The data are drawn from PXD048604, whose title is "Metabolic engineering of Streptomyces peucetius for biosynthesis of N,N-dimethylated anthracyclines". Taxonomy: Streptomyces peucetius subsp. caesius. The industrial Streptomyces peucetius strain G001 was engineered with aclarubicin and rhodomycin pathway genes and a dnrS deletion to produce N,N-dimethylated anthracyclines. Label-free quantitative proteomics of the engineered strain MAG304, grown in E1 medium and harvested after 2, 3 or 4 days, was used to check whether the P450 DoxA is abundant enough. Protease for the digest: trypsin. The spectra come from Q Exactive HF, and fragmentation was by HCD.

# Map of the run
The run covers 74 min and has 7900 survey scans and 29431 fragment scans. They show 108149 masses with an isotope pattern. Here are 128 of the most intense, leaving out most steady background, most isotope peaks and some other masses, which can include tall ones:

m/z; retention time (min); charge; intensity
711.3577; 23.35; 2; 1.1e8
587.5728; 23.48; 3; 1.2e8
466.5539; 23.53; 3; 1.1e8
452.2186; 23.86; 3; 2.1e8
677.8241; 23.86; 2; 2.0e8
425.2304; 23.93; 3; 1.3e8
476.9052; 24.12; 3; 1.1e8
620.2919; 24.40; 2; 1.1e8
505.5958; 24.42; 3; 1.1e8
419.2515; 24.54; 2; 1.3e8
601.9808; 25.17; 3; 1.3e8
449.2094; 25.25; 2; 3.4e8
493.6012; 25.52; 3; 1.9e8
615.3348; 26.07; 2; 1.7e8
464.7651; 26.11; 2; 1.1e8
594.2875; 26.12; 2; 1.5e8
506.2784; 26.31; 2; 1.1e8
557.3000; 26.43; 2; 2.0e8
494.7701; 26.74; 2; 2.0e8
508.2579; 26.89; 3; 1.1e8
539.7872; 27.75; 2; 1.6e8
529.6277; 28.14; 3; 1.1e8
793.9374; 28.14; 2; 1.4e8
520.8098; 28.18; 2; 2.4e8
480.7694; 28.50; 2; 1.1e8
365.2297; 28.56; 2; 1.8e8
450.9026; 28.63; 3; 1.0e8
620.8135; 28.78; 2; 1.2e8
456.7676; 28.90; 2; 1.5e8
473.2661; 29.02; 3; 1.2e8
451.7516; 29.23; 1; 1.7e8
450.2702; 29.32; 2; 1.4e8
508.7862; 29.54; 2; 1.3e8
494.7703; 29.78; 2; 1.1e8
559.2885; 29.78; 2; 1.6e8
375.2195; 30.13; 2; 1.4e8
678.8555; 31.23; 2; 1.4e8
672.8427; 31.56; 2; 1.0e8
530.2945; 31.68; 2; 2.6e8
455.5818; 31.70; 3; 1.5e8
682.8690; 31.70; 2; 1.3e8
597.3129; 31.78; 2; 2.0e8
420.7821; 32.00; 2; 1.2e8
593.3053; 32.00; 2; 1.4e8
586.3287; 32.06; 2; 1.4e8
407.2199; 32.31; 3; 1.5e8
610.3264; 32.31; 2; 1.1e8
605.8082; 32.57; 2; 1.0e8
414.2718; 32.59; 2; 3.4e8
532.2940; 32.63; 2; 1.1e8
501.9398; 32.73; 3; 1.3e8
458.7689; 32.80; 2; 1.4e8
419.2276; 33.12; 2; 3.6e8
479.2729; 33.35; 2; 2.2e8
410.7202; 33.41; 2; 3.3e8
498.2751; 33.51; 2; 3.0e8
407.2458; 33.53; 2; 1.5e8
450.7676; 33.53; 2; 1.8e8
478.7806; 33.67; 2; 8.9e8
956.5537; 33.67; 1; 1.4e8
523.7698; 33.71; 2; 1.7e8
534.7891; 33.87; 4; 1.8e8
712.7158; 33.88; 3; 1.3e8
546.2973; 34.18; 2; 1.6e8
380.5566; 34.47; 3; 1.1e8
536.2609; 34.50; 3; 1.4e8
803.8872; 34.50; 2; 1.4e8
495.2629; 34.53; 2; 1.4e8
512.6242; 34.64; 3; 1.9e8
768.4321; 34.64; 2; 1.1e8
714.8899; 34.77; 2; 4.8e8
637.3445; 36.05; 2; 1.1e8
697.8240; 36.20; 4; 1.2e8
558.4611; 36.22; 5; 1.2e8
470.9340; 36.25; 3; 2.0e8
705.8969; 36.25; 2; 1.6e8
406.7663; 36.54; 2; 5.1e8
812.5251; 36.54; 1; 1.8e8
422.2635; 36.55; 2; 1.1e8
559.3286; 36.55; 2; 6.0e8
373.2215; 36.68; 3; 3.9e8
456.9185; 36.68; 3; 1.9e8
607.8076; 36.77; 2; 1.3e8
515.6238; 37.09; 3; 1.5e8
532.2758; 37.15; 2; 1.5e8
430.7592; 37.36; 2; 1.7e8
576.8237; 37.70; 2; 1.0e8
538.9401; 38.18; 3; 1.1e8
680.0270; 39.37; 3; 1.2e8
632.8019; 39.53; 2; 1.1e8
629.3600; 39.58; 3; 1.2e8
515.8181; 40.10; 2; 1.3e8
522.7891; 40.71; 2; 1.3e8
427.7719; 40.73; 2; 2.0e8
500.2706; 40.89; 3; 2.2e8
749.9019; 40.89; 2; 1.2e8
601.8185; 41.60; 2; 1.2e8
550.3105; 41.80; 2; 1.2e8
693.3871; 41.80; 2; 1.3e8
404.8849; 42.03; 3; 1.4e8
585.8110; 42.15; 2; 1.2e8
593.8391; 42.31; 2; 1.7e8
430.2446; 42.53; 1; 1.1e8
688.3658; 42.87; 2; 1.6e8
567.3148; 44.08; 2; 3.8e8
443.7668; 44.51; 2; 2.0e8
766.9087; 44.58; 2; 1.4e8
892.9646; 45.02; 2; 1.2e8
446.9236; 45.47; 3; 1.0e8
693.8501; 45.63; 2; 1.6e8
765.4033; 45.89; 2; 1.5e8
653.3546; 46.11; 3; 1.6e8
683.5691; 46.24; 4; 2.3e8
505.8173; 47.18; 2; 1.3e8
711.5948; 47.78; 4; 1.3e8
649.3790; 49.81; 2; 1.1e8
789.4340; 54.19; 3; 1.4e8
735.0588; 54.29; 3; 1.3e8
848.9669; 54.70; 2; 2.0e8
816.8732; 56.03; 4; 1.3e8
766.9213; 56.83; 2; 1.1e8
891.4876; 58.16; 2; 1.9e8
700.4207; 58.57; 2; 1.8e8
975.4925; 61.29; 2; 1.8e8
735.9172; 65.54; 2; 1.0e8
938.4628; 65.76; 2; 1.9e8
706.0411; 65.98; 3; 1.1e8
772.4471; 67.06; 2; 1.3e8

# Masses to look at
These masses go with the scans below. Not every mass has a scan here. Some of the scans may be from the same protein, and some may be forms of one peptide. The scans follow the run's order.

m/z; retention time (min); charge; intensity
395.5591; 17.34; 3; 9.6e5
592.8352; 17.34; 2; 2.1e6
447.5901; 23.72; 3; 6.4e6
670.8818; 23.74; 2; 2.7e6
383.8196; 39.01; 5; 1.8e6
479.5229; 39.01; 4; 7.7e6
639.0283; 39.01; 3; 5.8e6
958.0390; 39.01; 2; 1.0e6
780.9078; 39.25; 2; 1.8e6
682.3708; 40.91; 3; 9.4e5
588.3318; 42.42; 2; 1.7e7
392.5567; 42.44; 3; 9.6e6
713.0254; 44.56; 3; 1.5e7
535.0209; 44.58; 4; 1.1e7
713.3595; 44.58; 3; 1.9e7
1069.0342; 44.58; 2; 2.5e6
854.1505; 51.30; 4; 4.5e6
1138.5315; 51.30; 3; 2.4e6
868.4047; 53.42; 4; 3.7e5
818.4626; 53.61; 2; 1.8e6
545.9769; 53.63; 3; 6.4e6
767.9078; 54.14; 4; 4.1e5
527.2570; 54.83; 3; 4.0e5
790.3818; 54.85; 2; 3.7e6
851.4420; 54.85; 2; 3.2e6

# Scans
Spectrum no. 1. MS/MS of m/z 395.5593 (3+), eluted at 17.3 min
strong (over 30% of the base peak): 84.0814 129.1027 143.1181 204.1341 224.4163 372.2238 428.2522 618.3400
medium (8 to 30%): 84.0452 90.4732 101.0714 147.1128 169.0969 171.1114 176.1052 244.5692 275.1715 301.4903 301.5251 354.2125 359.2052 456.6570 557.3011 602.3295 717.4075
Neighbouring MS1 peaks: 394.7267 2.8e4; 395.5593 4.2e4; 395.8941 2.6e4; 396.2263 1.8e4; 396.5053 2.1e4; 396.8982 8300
Peaks accounted for: y(1) +K (147.11); y(2) +G (204.13); y(3) +A (275.17); y(4) +P (372.22); y(6) +GQ (557.30); b(4) (428.25); y(1)-H2O (129.10); y(4)-H2O (354.21); immonium E-H2O (84.05); immonium K-NH3 (84.08); immonium Q (101.07)
Shortlist:
  KVAEVTGQPAGK 99%
From: AAA ATPase forming ring-shaped complexes (arc, A0ABY6I318)

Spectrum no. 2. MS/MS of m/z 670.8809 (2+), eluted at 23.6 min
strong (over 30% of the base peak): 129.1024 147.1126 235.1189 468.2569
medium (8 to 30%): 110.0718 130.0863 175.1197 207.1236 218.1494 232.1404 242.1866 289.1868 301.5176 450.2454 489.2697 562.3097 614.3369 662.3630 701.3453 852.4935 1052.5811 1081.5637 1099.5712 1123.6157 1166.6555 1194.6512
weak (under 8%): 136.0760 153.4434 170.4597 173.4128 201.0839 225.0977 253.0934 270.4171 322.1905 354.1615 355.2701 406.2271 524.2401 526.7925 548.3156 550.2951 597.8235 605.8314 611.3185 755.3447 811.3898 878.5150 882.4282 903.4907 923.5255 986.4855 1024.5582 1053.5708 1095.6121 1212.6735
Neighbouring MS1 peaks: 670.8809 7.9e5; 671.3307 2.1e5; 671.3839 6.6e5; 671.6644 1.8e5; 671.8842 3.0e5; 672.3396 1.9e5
Peaks accounted for: y(1) +K (147.11); y(2) +A (218.15); y(3) +A (289.19); y(5) +AE (489.27); y(7) +PD (701.35); y(9) +ER (986.49); y(10) +I (1099.57); y(10)²⁺ (550.30); y(11)²⁺ +K (614.34); b(2) +IK (242.19); b(3) +I (355.27); b(7) (852.49); b(8) +A (923.53); b(9) +E (1052.58); b(9)²⁺ (526.79); b(10) +A (1123.62); b(10)²⁺ (562.31); b(11) +A (1194.65); b(11)²⁺ (597.82); y(1)-H2O (129.10); y(1)-NH3 (130.09); y(10)-H2O (1081.56); y(11)-NH3²⁺ (605.83); a(10) (1095.61); a(11) (1166.66); precursor-NH3²⁺ (662.36)
Shortlist:
  IKIERPDAEAAK 99%
From: AAA ATPase forming ring-shaped complexes (arc, A0ABY6I318)

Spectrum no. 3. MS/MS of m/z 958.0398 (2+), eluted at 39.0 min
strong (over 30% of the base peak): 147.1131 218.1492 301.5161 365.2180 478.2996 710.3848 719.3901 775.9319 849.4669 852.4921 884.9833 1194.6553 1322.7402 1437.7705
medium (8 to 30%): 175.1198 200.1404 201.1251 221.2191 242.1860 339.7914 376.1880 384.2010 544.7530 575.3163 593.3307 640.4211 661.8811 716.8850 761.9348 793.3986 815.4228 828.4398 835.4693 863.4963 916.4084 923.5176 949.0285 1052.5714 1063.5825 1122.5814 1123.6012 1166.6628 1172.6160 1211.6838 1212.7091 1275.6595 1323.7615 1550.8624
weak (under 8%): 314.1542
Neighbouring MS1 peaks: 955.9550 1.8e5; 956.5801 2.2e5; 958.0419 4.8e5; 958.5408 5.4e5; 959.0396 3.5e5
Relative to scan 2, this peptide measures about 574.32 Da heavier. The peaks in common include that scan's b(2), b(7), b(8), b(9), b(10), b(11), y(1) and y(2). Shifted by that mass, divided by the ion's charge: that scan's b(10)²⁺ to 849.47 (b(15)²⁺ here), b(11)²⁺ to 884.98 (b(16)²⁺ here), y(3) to 863.50 (y(8) here), y(5) to 1063.58 (y(10) here), y(7) to 1275.66 (y(12) here).
Peaks accounted for: y(1) +K (147.11); y(2) +A (218.15); y(3) +F (365.22); y(4) +I (478.30); y(5) +D (593.33); y(8) +AAK (863.50); y(10) +AE (1063.58); y(12) +PD (1275.66); b(2) +IK (242.19); b(5) +IER (640.42); b(7) +PD (852.49); b(8) +A (923.52); b(9) +E (1052.57); b(10) +A (1123.60); b(11) +A (1194.66); b(12) +K (1322.74); b(12)²⁺ (661.88); b(13) +D (1437.77); b(13)²⁺ (719.39); b(14) +I (1550.86); b(14)²⁺ (775.93); b(15)²⁺ +F (849.47); b(16)²⁺ +A (884.98); y(2)-H2O (200.14); y(2)-NH3 (201.13); y(5)-H2O (575.32); y(15)-H2O²⁺ (828.44); b(7)-NH3 (835.47); b(13)-H2O²⁺ (710.38); precursor-H2O²⁺ (949.03); DIF internal (376.19)
Shortlist:
  IKIERPDAEAAKDIFAK 99%
From: AAA ATPase forming ring-shaped complexes (arc, A0ABY6I318)

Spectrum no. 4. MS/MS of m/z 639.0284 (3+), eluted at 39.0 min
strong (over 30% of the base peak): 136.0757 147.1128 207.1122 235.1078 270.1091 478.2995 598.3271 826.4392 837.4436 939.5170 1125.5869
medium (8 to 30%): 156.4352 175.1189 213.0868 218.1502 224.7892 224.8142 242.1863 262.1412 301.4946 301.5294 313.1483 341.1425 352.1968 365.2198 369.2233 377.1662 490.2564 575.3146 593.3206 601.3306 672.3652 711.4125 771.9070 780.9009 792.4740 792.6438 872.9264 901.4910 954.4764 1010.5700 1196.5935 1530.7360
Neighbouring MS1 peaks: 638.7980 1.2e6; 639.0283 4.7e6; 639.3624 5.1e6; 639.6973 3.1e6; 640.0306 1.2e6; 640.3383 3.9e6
The same neutral mass as scan 3, in a different charge state and at about the same time. The peaks in common include scan 3's b(2), y(1), y(2), y(3), y(4) and y(5).
Peaks accounted for: y(1) +K (147.11); y(2) +A (218.15); y(3) +F (365.22); y(4) +I (478.30); y(5) +D (593.32); y(7) +AK (792.47); y(14)²⁺ (780.90); y(15)²⁺ +I (837.44); y(16)²⁺ +K (901.49); y(16)³⁺ (601.33); b(2) +IK (242.19); y(5)-H2O (575.31); y(14)-H2O²⁺ (771.91)
Shortlist:
  IKIERPDAEAAKDIFAK 99%
From: AAA ATPase forming ring-shaped complexes (arc, A0ABY6I318)

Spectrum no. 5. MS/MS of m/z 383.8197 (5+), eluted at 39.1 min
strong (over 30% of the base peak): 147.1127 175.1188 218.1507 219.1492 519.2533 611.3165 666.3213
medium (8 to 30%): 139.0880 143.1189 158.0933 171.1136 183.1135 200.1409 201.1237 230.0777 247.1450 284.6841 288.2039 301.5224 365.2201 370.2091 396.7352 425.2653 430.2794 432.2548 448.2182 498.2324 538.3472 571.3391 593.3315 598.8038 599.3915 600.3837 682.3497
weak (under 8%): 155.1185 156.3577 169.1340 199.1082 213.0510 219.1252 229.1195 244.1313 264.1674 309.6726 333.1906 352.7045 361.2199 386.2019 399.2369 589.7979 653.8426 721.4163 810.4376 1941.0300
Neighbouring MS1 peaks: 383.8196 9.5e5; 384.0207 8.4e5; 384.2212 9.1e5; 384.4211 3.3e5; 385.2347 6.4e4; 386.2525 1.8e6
The same neutral mass as scan 4, at another charge and at about the same time. Recurring here: scan 4's y(1), y(2), y(3) and y(5).
Peaks accounted for: y(1) +K (147.11); y(2) +A (218.15); y(3) +F (365.22); y(3)²⁺ (183.11); y(5) +DI (593.33); y(6)²⁺ +K (361.22); y(7)²⁺ +A (396.74); y(8)²⁺ +A (432.25); y(2)-H2O (200.14); y(2)-NH3 (201.12); y(6)-NH3²⁺ (352.70); b(3)-H2O²⁺ (169.13); AAKD internal (386.20); IER internal (399.24); ERPD internal (498.23)
Shortlist:
  IKIERPDAEAAKDIFAK 99%
From: AAA ATPase forming ring-shaped complexes (arc, A0ABY6I318)

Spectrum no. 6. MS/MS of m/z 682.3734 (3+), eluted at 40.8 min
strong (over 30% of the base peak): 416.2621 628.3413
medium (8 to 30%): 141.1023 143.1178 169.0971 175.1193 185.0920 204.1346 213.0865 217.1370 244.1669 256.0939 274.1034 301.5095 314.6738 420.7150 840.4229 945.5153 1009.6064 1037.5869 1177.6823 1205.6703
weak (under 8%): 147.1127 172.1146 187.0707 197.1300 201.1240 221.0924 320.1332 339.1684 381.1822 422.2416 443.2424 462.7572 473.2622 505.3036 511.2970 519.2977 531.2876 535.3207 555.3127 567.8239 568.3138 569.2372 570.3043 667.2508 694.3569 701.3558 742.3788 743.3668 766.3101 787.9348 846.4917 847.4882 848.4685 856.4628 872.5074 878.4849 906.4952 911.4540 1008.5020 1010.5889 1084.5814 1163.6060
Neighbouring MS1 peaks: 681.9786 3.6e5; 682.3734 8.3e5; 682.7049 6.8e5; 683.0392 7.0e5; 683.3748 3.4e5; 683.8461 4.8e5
Peaks accounted for: y(1) +R (175.12); y(4) +AAV (416.26); y(5) +D (531.29); y(6) +P (628.34); y(6)²⁺ (314.67); y(7) +D (743.37); y(8) +P (840.42); y(8)²⁺ (420.72); y(9) +A (911.45); y(10) +P (1008.50); y(15)²⁺ (787.93); y(16)²⁺ +H (856.46); b(2) +YG (221.09); b(5) +IHV (570.30); b(8)²⁺ +RPT (462.76); b(9) +L (1037.59); b(9)²⁺ (519.30); b(10)²⁺ +P (567.82); b(11) +A (1205.67); b(8)-H2O (906.50); a(11) (1177.68); PA-CO internal (141.10); PA internal (169.10); PD-CO internal (185.09); DA internal (187.07); PD internal (213.09)
Shortlist:
  YGIHVRPTLPAPDPDAAVR 99%

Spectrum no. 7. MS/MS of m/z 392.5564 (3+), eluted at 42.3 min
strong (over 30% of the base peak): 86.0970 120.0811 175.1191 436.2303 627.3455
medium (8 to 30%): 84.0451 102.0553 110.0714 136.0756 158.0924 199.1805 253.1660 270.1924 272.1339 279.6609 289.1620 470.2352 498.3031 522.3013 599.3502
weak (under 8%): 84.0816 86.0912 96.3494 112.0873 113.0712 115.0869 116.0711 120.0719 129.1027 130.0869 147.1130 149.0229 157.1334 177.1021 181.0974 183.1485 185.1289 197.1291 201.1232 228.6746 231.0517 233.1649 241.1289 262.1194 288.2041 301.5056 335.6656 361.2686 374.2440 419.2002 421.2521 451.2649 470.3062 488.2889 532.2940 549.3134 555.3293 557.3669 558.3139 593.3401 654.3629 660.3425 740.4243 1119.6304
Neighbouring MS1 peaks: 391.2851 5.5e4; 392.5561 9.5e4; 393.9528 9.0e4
Peaks accounted for: y(1) +R (175.12); y(2) +N (289.16); y(3) +F (436.23); y(4) +L (549.31); b(2) +IR (270.19); b(4) +VE (498.30); b(5) +E (627.35); b(6) +L (740.42); y(1)-NH3 (158.09); y(2)-NH3 (272.13); y(3)-NH3 (419.20); y(5)-H2O (660.34); b(2)-NH3 (253.17); a(4) (470.31); a(5) (599.35); FN internal (262.12); immonium E-H2O (84.05); immonium L/I (86.10); immonium E (102.06); immonium R-NH3 (112.09); immonium F (120.08)
Shortlist:
  IRVEELFNR 99%

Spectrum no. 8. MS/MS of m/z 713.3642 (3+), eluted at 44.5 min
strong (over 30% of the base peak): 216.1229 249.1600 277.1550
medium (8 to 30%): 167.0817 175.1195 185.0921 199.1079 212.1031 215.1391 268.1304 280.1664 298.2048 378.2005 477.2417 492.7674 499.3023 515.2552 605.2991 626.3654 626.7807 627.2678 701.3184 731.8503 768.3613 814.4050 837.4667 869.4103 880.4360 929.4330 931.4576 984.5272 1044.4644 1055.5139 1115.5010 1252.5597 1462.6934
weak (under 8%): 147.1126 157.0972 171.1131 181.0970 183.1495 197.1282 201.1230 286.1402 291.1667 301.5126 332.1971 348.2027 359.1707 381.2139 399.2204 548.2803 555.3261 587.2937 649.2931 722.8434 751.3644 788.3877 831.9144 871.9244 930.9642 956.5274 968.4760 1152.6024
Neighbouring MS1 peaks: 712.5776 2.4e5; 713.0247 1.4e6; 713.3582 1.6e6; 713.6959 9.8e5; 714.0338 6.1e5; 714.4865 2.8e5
Peaks accounted for: y(1) +K (147.11); y(3) +GS (291.17); y(5) +HS (515.26); y(7) +GE (701.32); y(8) +L (814.41); y(9) +D (929.43); y(10) +D (1044.46); y(11) +A (1115.50); y(12) +H (1252.56); y(12)²⁺ (626.78); y(14) +PL (1462.69); y(14)²⁺ (731.85); y(15)²⁺ +L (788.39); y(16)²⁺ +S (831.91); y(17)³⁺ +P (587.29); y(18)²⁺ +T (930.96); b(2) +YL (277.16); b(3) +T (378.20); b(16)²⁺ (880.44); y(6)-NH3 (627.27); y(14)-H2O²⁺ (722.84); y(17)-NH3²⁺ (871.92); a(2) (249.16); PS-CO internal (157.10); PS-H2O internal (167.08); LG internal (171.11); TP-H2O internal (181.10); PS internal (185.09); LT-H2O internal (197.13); TP internal (199.11); SL internal (201.12); LT internal (215.14); TPS-H2O internal (268.13); TPS internal (286.14); PLH internal (348.20); PLHADD internal (649.29); y(18)²⁺+i (931.46)
Shortlist:
  YLTPSLPLHADDLGEHSGSK with an M+1 precursor 90%
From: AAA ATPase forming ring-shaped complexes (arc, A0ABY6I318)

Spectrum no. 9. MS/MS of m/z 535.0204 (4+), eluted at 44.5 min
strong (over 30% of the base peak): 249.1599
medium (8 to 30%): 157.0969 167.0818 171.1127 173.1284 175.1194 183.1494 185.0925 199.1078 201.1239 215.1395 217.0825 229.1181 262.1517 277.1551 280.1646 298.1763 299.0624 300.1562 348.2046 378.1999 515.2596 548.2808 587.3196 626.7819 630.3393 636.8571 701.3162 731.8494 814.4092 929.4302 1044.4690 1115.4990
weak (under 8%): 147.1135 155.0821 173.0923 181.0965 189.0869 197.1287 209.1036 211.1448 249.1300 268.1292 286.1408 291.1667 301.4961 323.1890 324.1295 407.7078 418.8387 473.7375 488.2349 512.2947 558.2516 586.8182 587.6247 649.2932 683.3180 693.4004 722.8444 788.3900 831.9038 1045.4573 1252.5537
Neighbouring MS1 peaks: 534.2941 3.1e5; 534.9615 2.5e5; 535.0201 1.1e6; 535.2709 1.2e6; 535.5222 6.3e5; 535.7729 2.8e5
Peaks accounted for: y(1) +K (147.11); y(3) +GS (291.17); y(5) +HS (515.26); y(7) +GE (701.32); y(8) +L (814.41); y(8)²⁺ (407.71); y(9) +D (929.43); y(10) +D (1044.47); y(11) +A (1115.50); y(11)²⁺ (558.25); y(12) +H (1252.55); y(12)²⁺ (626.78); y(13)²⁺ +L (683.32); y(14)²⁺ +P (731.85); y(14)³⁺ (488.23); y(15)²⁺ +L (788.39); y(16)²⁺ +S (831.90); b(2) +YL (277.16); b(3) +T (378.20); y(5)-H2O²⁺ (249.13); y(14)-H2O²⁺ (722.84); a(2) (249.16); PS-CO internal (157.10); PS-H2O internal (167.08); LG internal (171.11); SL-CO internal (173.13); TP-H2O internal (181.10); LP-CO internal (183.15); PS internal (185.09); LT-H2O internal (197.13); TP internal (199.11); SL internal (201.12); HA internal (209.10); LP internal (211.14); LT internal (215.14); DL internal (229.12); TPS-H2O internal (268.13); PSL-H2O internal (280.16); TPS internal (286.14); PSL internal (298.18); LGE internal (300.16); HAD internal (324.13); PLH internal (348.20); PLHADD internal (649.29)
Shortlist:
  YLTPSLPLHADDLGEHSGSK 99%
From: AAA ATPase forming ring-shaped complexes (arc, A0ABY6I318)

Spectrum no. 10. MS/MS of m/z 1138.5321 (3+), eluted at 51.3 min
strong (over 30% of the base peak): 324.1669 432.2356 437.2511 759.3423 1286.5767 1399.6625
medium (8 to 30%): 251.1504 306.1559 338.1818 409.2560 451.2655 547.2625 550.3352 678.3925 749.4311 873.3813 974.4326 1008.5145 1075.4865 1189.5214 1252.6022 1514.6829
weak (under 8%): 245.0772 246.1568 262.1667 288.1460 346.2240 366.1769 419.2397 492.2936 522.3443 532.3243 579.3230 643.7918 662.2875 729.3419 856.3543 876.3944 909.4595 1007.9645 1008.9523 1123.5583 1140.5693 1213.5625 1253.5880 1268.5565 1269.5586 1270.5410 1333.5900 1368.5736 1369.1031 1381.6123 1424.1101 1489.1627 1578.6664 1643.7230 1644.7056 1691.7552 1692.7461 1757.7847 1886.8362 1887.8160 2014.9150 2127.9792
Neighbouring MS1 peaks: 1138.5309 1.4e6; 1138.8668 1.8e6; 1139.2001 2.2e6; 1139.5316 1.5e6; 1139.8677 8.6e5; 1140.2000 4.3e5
Peaks accounted for: y(2) +AR (246.16); y(3) +W (432.24); y(4) +D (547.26); y(5) +D (662.29); y(6) +P (759.34); y(7) +N (873.38); y(8) +T (974.43); y(9) +T (1075.49); y(10) +N (1189.52); y(11) +P (1286.58); y(11)²⁺ (643.79); y(13) +DL (1514.68); y(14) +E (1643.72); y(15) +N (1757.78); y(16) +E (1886.84); y(25)²⁺ (1489.16); b(3) +VSH (324.17); b(4) +L (437.25); b(5) +L (550.34); b(6) +Q (678.39); b(7) +A (749.43); b(8) +C[+57.0215] (909.46); b(10) +VD (1123.56); b(11) +E (1252.60); b(12) +F (1399.66); b(17) (2014.92); b(17)²⁺ (1007.96); b(18) +L (2127.98); y(7)-NH3 (856.35); y(11)-H2O (1268.56); y(11)-NH3 (1269.56); y(24)-NH3²⁺ (1424.11); b(3)-H2O (306.16); b(4)-H2O (419.24); b(5)-H2O (532.32); a(4) (409.26); DE internal (245.08); HL internal (251.15); SHL internal (338.18); SHLL internal (451.27); HLLQ internal (492.29)
Shortlist:
  VSHLLQAC[+57.0215]VDEFKENEDLPNTTNPDDWAR 99%
From: AAA ATPase forming ring-shaped complexes (arc, A0ABY6I318)

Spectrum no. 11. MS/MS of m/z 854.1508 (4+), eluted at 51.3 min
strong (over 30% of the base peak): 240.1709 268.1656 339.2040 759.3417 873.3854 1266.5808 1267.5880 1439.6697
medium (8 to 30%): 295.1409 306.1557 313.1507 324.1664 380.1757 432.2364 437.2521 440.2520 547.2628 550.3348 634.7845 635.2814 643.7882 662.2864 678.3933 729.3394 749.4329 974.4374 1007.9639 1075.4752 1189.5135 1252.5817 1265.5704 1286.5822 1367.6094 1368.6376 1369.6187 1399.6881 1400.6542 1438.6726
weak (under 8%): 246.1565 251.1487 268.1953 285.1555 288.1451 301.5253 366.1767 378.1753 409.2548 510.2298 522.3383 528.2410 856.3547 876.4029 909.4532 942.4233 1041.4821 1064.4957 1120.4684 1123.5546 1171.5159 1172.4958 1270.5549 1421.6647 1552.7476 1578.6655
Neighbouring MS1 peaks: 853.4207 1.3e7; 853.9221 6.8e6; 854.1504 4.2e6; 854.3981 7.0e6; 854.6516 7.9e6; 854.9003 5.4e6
Same neutral mass as scan 10, at another charge and at about the same time. The peaks in common include scan 10's y(5), y(6), y(7), y(8), y(9), y(10), y(11) and y(11)²⁺.
Peaks accounted for: y(2) +AR (246.16); y(3) +W (432.24); y(4) +D (547.26); y(5) +D (662.29); y(6) +P (759.34); y(6)²⁺ (380.18); y(7) +N (873.39); y(8) +T (974.44); y(9) +T (1075.48); y(10) +N (1189.51); y(11) +P (1286.58); y(11)²⁺ (643.79); b(3) +VSH (324.17); b(4) +L (437.25); b(5) +L (550.33); b(6) +Q (678.39); b(7) +A (749.43); b(8) +C[+57.0215] (909.45); b(10) +VD (1123.55); b(11) +E (1252.58); b(12) +F (1399.69); b(17)²⁺ (1007.96); b(18)²⁺ +L (1064.50); y(7)-NH3 (856.35); y(10)-H2O (1171.52); y(10)-NH3 (1172.50); y(11)-H2O²⁺ (634.78); y(11)-NH3²⁺ (635.28); b(3)-H2O (306.16); a(4) (409.25); a(5) (522.34); HL internal (251.15); PNT-H2O internal (295.14); PNT internal (313.15); PNTTN internal (528.24)
Shortlist:
  VSHLLQAC[+57.0215]VDEFKENEDLPNTTNPDDWAR 99%
From: AAA ATPase forming ring-shaped complexes (arc, A0ABY6I318)

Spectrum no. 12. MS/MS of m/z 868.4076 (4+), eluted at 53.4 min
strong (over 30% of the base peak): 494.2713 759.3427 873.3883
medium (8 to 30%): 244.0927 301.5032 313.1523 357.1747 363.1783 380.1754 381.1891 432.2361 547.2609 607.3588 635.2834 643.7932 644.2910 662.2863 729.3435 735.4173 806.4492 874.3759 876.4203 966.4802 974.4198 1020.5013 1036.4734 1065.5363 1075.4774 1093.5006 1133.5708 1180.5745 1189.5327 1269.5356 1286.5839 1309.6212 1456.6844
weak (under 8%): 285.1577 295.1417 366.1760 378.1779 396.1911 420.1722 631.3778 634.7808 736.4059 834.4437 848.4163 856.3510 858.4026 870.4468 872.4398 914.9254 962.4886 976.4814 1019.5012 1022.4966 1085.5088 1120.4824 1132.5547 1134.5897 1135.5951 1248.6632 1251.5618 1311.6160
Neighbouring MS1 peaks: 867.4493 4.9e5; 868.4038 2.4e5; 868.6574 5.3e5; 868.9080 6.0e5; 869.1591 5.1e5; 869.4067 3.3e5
Compared with scan 10, this peptide measures about 57.03 Da heavier. The peaks in common include scan 10's y(5), y(6), y(7), y(8), y(9), y(10), y(11) and y(11)²⁺. Moved by the same mass: that scan's b(3) to 381.19, b(4) to 494.27, b(5) to 607.36, b(6) to 735.42, b(7) to 806.45.
Peaks accounted for: y(3) +WAR (432.24); y(4) +D (547.26); y(5) +D (662.29); y(6) +P (759.34); y(6)²⁺ (380.18); y(7) +N (873.39); y(8) +T (974.42); y(9) +T (1075.48); y(10) +N (1189.53); y(11) +P (1286.58); y(11)²⁺ (643.79); b(3) +[+57.0215]-VSH (381.19); b(4) +L (494.27); b(5) +L (607.36); b(6) +Q (735.42); b(7) +A (806.45); b(8) +C[+57.0215] (966.48); b(9) +V (1065.54); b(10) +D (1180.57); b(11) +E (1309.62); b(12) +F (1456.68); b(17)²⁺ (1036.47); y(5)-H2O (644.29); y(7)-NH3 (856.35); y(11)-NH3 (1269.54); y(11)-H2O²⁺ (634.78); y(11)-NH3²⁺ (635.28); b(3)-H2O (363.18); b(14)-H2O²⁺ (848.42); b(19)-H2O²⁺ (1132.55); EN internal (244.09); PNT-H2O internal (295.14); PNT internal (313.15)
Shortlist:
  [+57.0215]-VSHLLQAC[+57.0215]VDEFKENEDLPNTTNPDDWAR 60%
  VSH[+57.0215]LLQAC[+57.0215]VDEFKENEDLPNTTNPDDWAR 10%
Localization is not certain.
From: AAA ATPase forming ring-shaped complexes (arc, A0ABY6I318), if the peptide is right

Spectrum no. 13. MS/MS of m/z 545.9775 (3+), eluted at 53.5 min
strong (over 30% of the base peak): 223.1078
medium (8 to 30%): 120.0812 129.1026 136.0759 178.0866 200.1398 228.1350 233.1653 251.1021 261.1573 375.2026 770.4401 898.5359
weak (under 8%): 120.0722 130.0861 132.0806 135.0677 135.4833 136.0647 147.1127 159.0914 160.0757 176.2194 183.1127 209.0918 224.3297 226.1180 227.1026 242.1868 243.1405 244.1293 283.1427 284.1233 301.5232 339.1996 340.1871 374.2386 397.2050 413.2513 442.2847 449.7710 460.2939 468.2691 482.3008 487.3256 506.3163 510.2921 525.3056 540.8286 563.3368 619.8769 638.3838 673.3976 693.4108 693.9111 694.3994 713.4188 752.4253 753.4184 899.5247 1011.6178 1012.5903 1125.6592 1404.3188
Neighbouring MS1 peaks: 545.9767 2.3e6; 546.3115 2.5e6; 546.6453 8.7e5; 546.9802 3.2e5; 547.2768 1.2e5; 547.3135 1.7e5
Peaks accounted for: y(1) +K (147.11); y(2) +N (261.16); y(3) +L (374.24); y(4) +L (487.33); y(6) +PE (713.42); y(7) +G (770.44); y(8) +K (898.54); y(8)²⁺ (449.77); y(9) +I (1011.62); y(9)²⁺ (506.32); y(10) +N (1125.66); y(10)²⁺ (563.34); y(11)²⁺ +L (619.88); y(12)²⁺ +F (693.41); b(2) +SY (251.10); y(1)-H2O (129.10); y(1)-NH3 (130.09); y(2)-NH3 (244.13); y(7)-H2O (752.43); y(7)-NH3 (753.42); a(2) (223.11); LN-CO internal (200.14); PE-H2O internal (209.09); PE internal (227.10); LN internal (228.14); IK internal (242.19); GPE internal (284.12); PEL internal (340.19); FLN internal (375.20); GPEL internal (397.21); NIKG internal (413.25); immonium F (120.08); immonium Y (136.08); y(12)²⁺+i (693.91)
Shortlist:
  SYFLNIKGPELLNK 99%
From: AAA ATPase forming ring-shaped complexes (arc, A0ABY6I318)

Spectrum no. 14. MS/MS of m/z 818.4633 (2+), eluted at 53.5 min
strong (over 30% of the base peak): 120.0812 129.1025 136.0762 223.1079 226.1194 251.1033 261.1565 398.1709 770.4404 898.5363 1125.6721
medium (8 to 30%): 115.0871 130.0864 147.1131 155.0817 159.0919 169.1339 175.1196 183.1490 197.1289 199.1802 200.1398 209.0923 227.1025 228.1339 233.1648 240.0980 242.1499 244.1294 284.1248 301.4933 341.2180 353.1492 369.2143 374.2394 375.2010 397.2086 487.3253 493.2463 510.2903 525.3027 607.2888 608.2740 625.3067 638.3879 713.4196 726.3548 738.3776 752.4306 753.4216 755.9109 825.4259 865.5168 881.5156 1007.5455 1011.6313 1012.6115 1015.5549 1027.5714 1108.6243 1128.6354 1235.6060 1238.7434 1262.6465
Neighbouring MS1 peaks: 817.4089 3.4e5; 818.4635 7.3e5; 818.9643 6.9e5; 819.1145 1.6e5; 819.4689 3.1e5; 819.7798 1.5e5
Same neutral mass as scan 13, in a different charge state and at about the same time. Shared peaks include scan 13's y(2), y(3), y(4), y(6), y(7), y(8), y(9) and y(10).
Peaks accounted for: y(1) +K (147.11); y(2) +N (261.16); y(3) +L (374.24); y(4) +L (487.33); y(6) +PE (713.42); y(7) +G (770.44); y(8) +K (898.54); y(9) +I (1011.63); y(10) +N (1125.67); y(11) +L (1238.74); b(2) +SY (251.10); b(3) +F (398.17); b(5) +LN (625.31); b(6) +I (738.38); y(1)-H2O (129.10); y(1)-NH3 (130.09); y(2)-NH3 (244.13); y(7)-H2O (752.43); y(7)-NH3 (753.42); y(8)-NH3 (881.52); b(4)-H2O (493.25); b(5)-H2O (607.29); b(5)-NH3 (608.27); a(2) (223.11); GP internal (155.08); LN-CO internal (200.14); PE-H2O internal (209.09); PE internal (227.10); LN internal (228.13); GPE internal (284.12); LNI internal (341.22); FLN internal (375.20); GPEL internal (397.21); immonium F (120.08); immonium Y (136.08)
Shortlist:
  SYFLNIKGPELLNK 99%
From: AAA ATPase forming ring-shaped complexes (arc, A0ABY6I318)

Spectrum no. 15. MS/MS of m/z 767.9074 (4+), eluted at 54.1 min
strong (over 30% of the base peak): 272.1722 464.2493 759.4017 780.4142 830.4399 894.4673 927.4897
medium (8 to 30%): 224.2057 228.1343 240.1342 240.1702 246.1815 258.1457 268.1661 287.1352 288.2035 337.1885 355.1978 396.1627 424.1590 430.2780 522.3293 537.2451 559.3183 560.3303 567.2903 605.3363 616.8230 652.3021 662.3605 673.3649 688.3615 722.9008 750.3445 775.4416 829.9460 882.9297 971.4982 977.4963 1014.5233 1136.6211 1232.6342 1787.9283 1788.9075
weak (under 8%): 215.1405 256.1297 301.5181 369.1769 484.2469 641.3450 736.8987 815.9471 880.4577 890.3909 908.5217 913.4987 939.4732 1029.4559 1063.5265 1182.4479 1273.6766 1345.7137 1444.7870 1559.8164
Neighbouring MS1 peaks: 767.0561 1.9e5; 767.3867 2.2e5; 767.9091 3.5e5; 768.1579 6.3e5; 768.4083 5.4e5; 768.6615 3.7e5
Peaks accounted for: y(2) +LR (288.20); y(4) +AA (430.28); y(5) +E (559.32); y(6) +E (688.36); y(7) +A (759.40); y(8) +A (830.44); y(9) +P (927.49); y(9)²⁺ (464.25); y(10) +S (1014.52); y(13)²⁺ +PGL (641.35); b(3) +SAQ (287.14); b(6) +VEH (652.30); b(10)²⁺ (567.29); b(11) +V (1232.63); b(11)²⁺ (616.82); b(12) +L (1345.71); b(12)²⁺ (673.36); b(13) +V (1444.79); b(13)²⁺ (722.90); b(14) +D (1559.82); b(14)²⁺ (780.41); b(15)²⁺ +V (829.95); b(16) +E (1787.93); b(16)²⁺ (894.47); b(18)²⁺ +PG (971.50); b(25)³⁺ (880.46); b(4)-NH3 (369.18); QV internal (228.13); PAA internal (240.13); SPA internal (256.13); GLS internal (258.15); PGL internal (268.17); PGLS internal (355.20)
Shortlist:
  SAQVEHPDRLVLVDVEPGLSPAAEEAALR 99%

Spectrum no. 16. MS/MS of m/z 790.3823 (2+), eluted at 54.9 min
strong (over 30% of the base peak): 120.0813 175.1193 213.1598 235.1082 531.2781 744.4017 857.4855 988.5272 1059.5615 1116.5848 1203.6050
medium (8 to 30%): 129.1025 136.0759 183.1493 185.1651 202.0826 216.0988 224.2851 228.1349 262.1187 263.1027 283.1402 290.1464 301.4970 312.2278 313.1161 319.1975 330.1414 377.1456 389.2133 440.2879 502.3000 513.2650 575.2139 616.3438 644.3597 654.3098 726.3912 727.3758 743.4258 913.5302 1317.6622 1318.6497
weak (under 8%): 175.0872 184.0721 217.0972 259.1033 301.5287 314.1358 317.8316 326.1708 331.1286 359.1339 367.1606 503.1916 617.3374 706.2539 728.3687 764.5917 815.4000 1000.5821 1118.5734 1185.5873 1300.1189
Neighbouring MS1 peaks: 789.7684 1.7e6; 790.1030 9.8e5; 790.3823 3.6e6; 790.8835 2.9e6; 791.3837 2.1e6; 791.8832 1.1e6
Peaks accounted for: y(1) +R (175.12); y(2) +D (290.15); y(3) +V (389.21); y(4) +I (502.30); y(5) +N (616.34); y(6) +Q (744.40); y(7) +I (857.49); y(8) +M (988.53); y(9) +A (1059.56); y(10) +G (1116.58); y(11) +S (1203.61); y(12) +N (1317.66); b(2) +DF (263.10); b(3) +N (377.15); y(6)-H2O (726.39); y(6)-NH3 (727.38); b(3)-H2O (359.13); b(5)-H2O (503.19); b(6)-NH3 (575.21); b(7)-NH3 (706.25); a(2) (235.11); NS-H2O internal (184.07); NS internal (202.08); SGA internal (216.10); NI internal (228.13); NSG internal (259.10); FN internal (262.12); NSGA internal (330.14); immonium F (120.08)
Shortlist:
  DFNSGAMIQNIVDR 99%
From: AAA ATPase forming ring-shaped complexes (arc, A0ABY6I318)
Probable co-eluting peptide: IVVQPLDAEQTTASGLVIPDTAK, charge 3, m/z 789.43; its peaks: b(2) (213.16); b(3) (312.23); y(3) (319.20); b(4) (440.29); y(5) (531.28); y(6) (644.36); y(7) (743.43)

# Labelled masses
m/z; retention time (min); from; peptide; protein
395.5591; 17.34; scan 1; KVAEVTGQPAGK; arc
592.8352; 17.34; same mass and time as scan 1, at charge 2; KVAEVTGQPAGK; arc
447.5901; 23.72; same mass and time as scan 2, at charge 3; IKIERPDAEAAK; arc
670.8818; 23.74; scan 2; IKIERPDAEAAK; arc
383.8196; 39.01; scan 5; IKIERPDAEAAKDIFAK; arc
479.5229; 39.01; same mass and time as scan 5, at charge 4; IKIERPDAEAAKDIFAK; arc
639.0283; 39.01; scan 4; IKIERPDAEAAKDIFAK; arc
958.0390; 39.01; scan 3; IKIERPDAEAAKDIFAK; arc
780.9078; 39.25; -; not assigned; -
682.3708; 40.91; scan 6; YGIHVRPTLPAPDPDAAVR; -
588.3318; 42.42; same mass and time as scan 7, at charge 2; IRVEELFNR; -
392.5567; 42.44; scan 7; IRVEELFNR; -
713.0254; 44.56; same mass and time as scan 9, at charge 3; YLTPSLPLHADDLGEHSGSK; arc
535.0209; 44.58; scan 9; YLTPSLPLHADDLGEHSGSK; arc
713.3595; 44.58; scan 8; YLTPSLPLHADDLGEHSGSK with an M+1 precursor; arc
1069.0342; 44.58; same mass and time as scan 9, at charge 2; YLTPSLPLHADDLGEHSGSK; arc
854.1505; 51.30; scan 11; VSHLLQAC[+57.0215]VDEFKENEDLPNTTNPDDWAR; arc
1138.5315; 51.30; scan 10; VSHLLQAC[+57.0215]VDEFKENEDLPNTTNPDDWAR; arc
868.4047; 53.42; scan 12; [+57.0215]-VSHLLQAC[+57.0215]VDEFKENEDLPNTTNPDDWAR (uncertain); arc, if the peptide is right
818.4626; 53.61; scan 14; SYFLNIKGPELLNK; arc
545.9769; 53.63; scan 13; SYFLNIKGPELLNK; arc
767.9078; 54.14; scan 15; SAQVEHPDRLVLVDVEPGLSPAAEEAALR; -
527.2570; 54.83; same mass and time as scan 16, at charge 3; DFNSGAMIQNIVDR; arc
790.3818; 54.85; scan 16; DFNSGAMIQNIVDR; arc
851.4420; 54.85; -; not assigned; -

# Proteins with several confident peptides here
- Scans 1, 2, 3, 4, 5, 8, 9, 10, 11, 13, 14 and 16: 7 peptides of AAA ATPase forming ring-shaped complexes (arc, A0ABY6I318). These scans cover residues 293-318, 413-449, 490-503 and 522-550 of its 588 residues. Scan 12 may belong here too.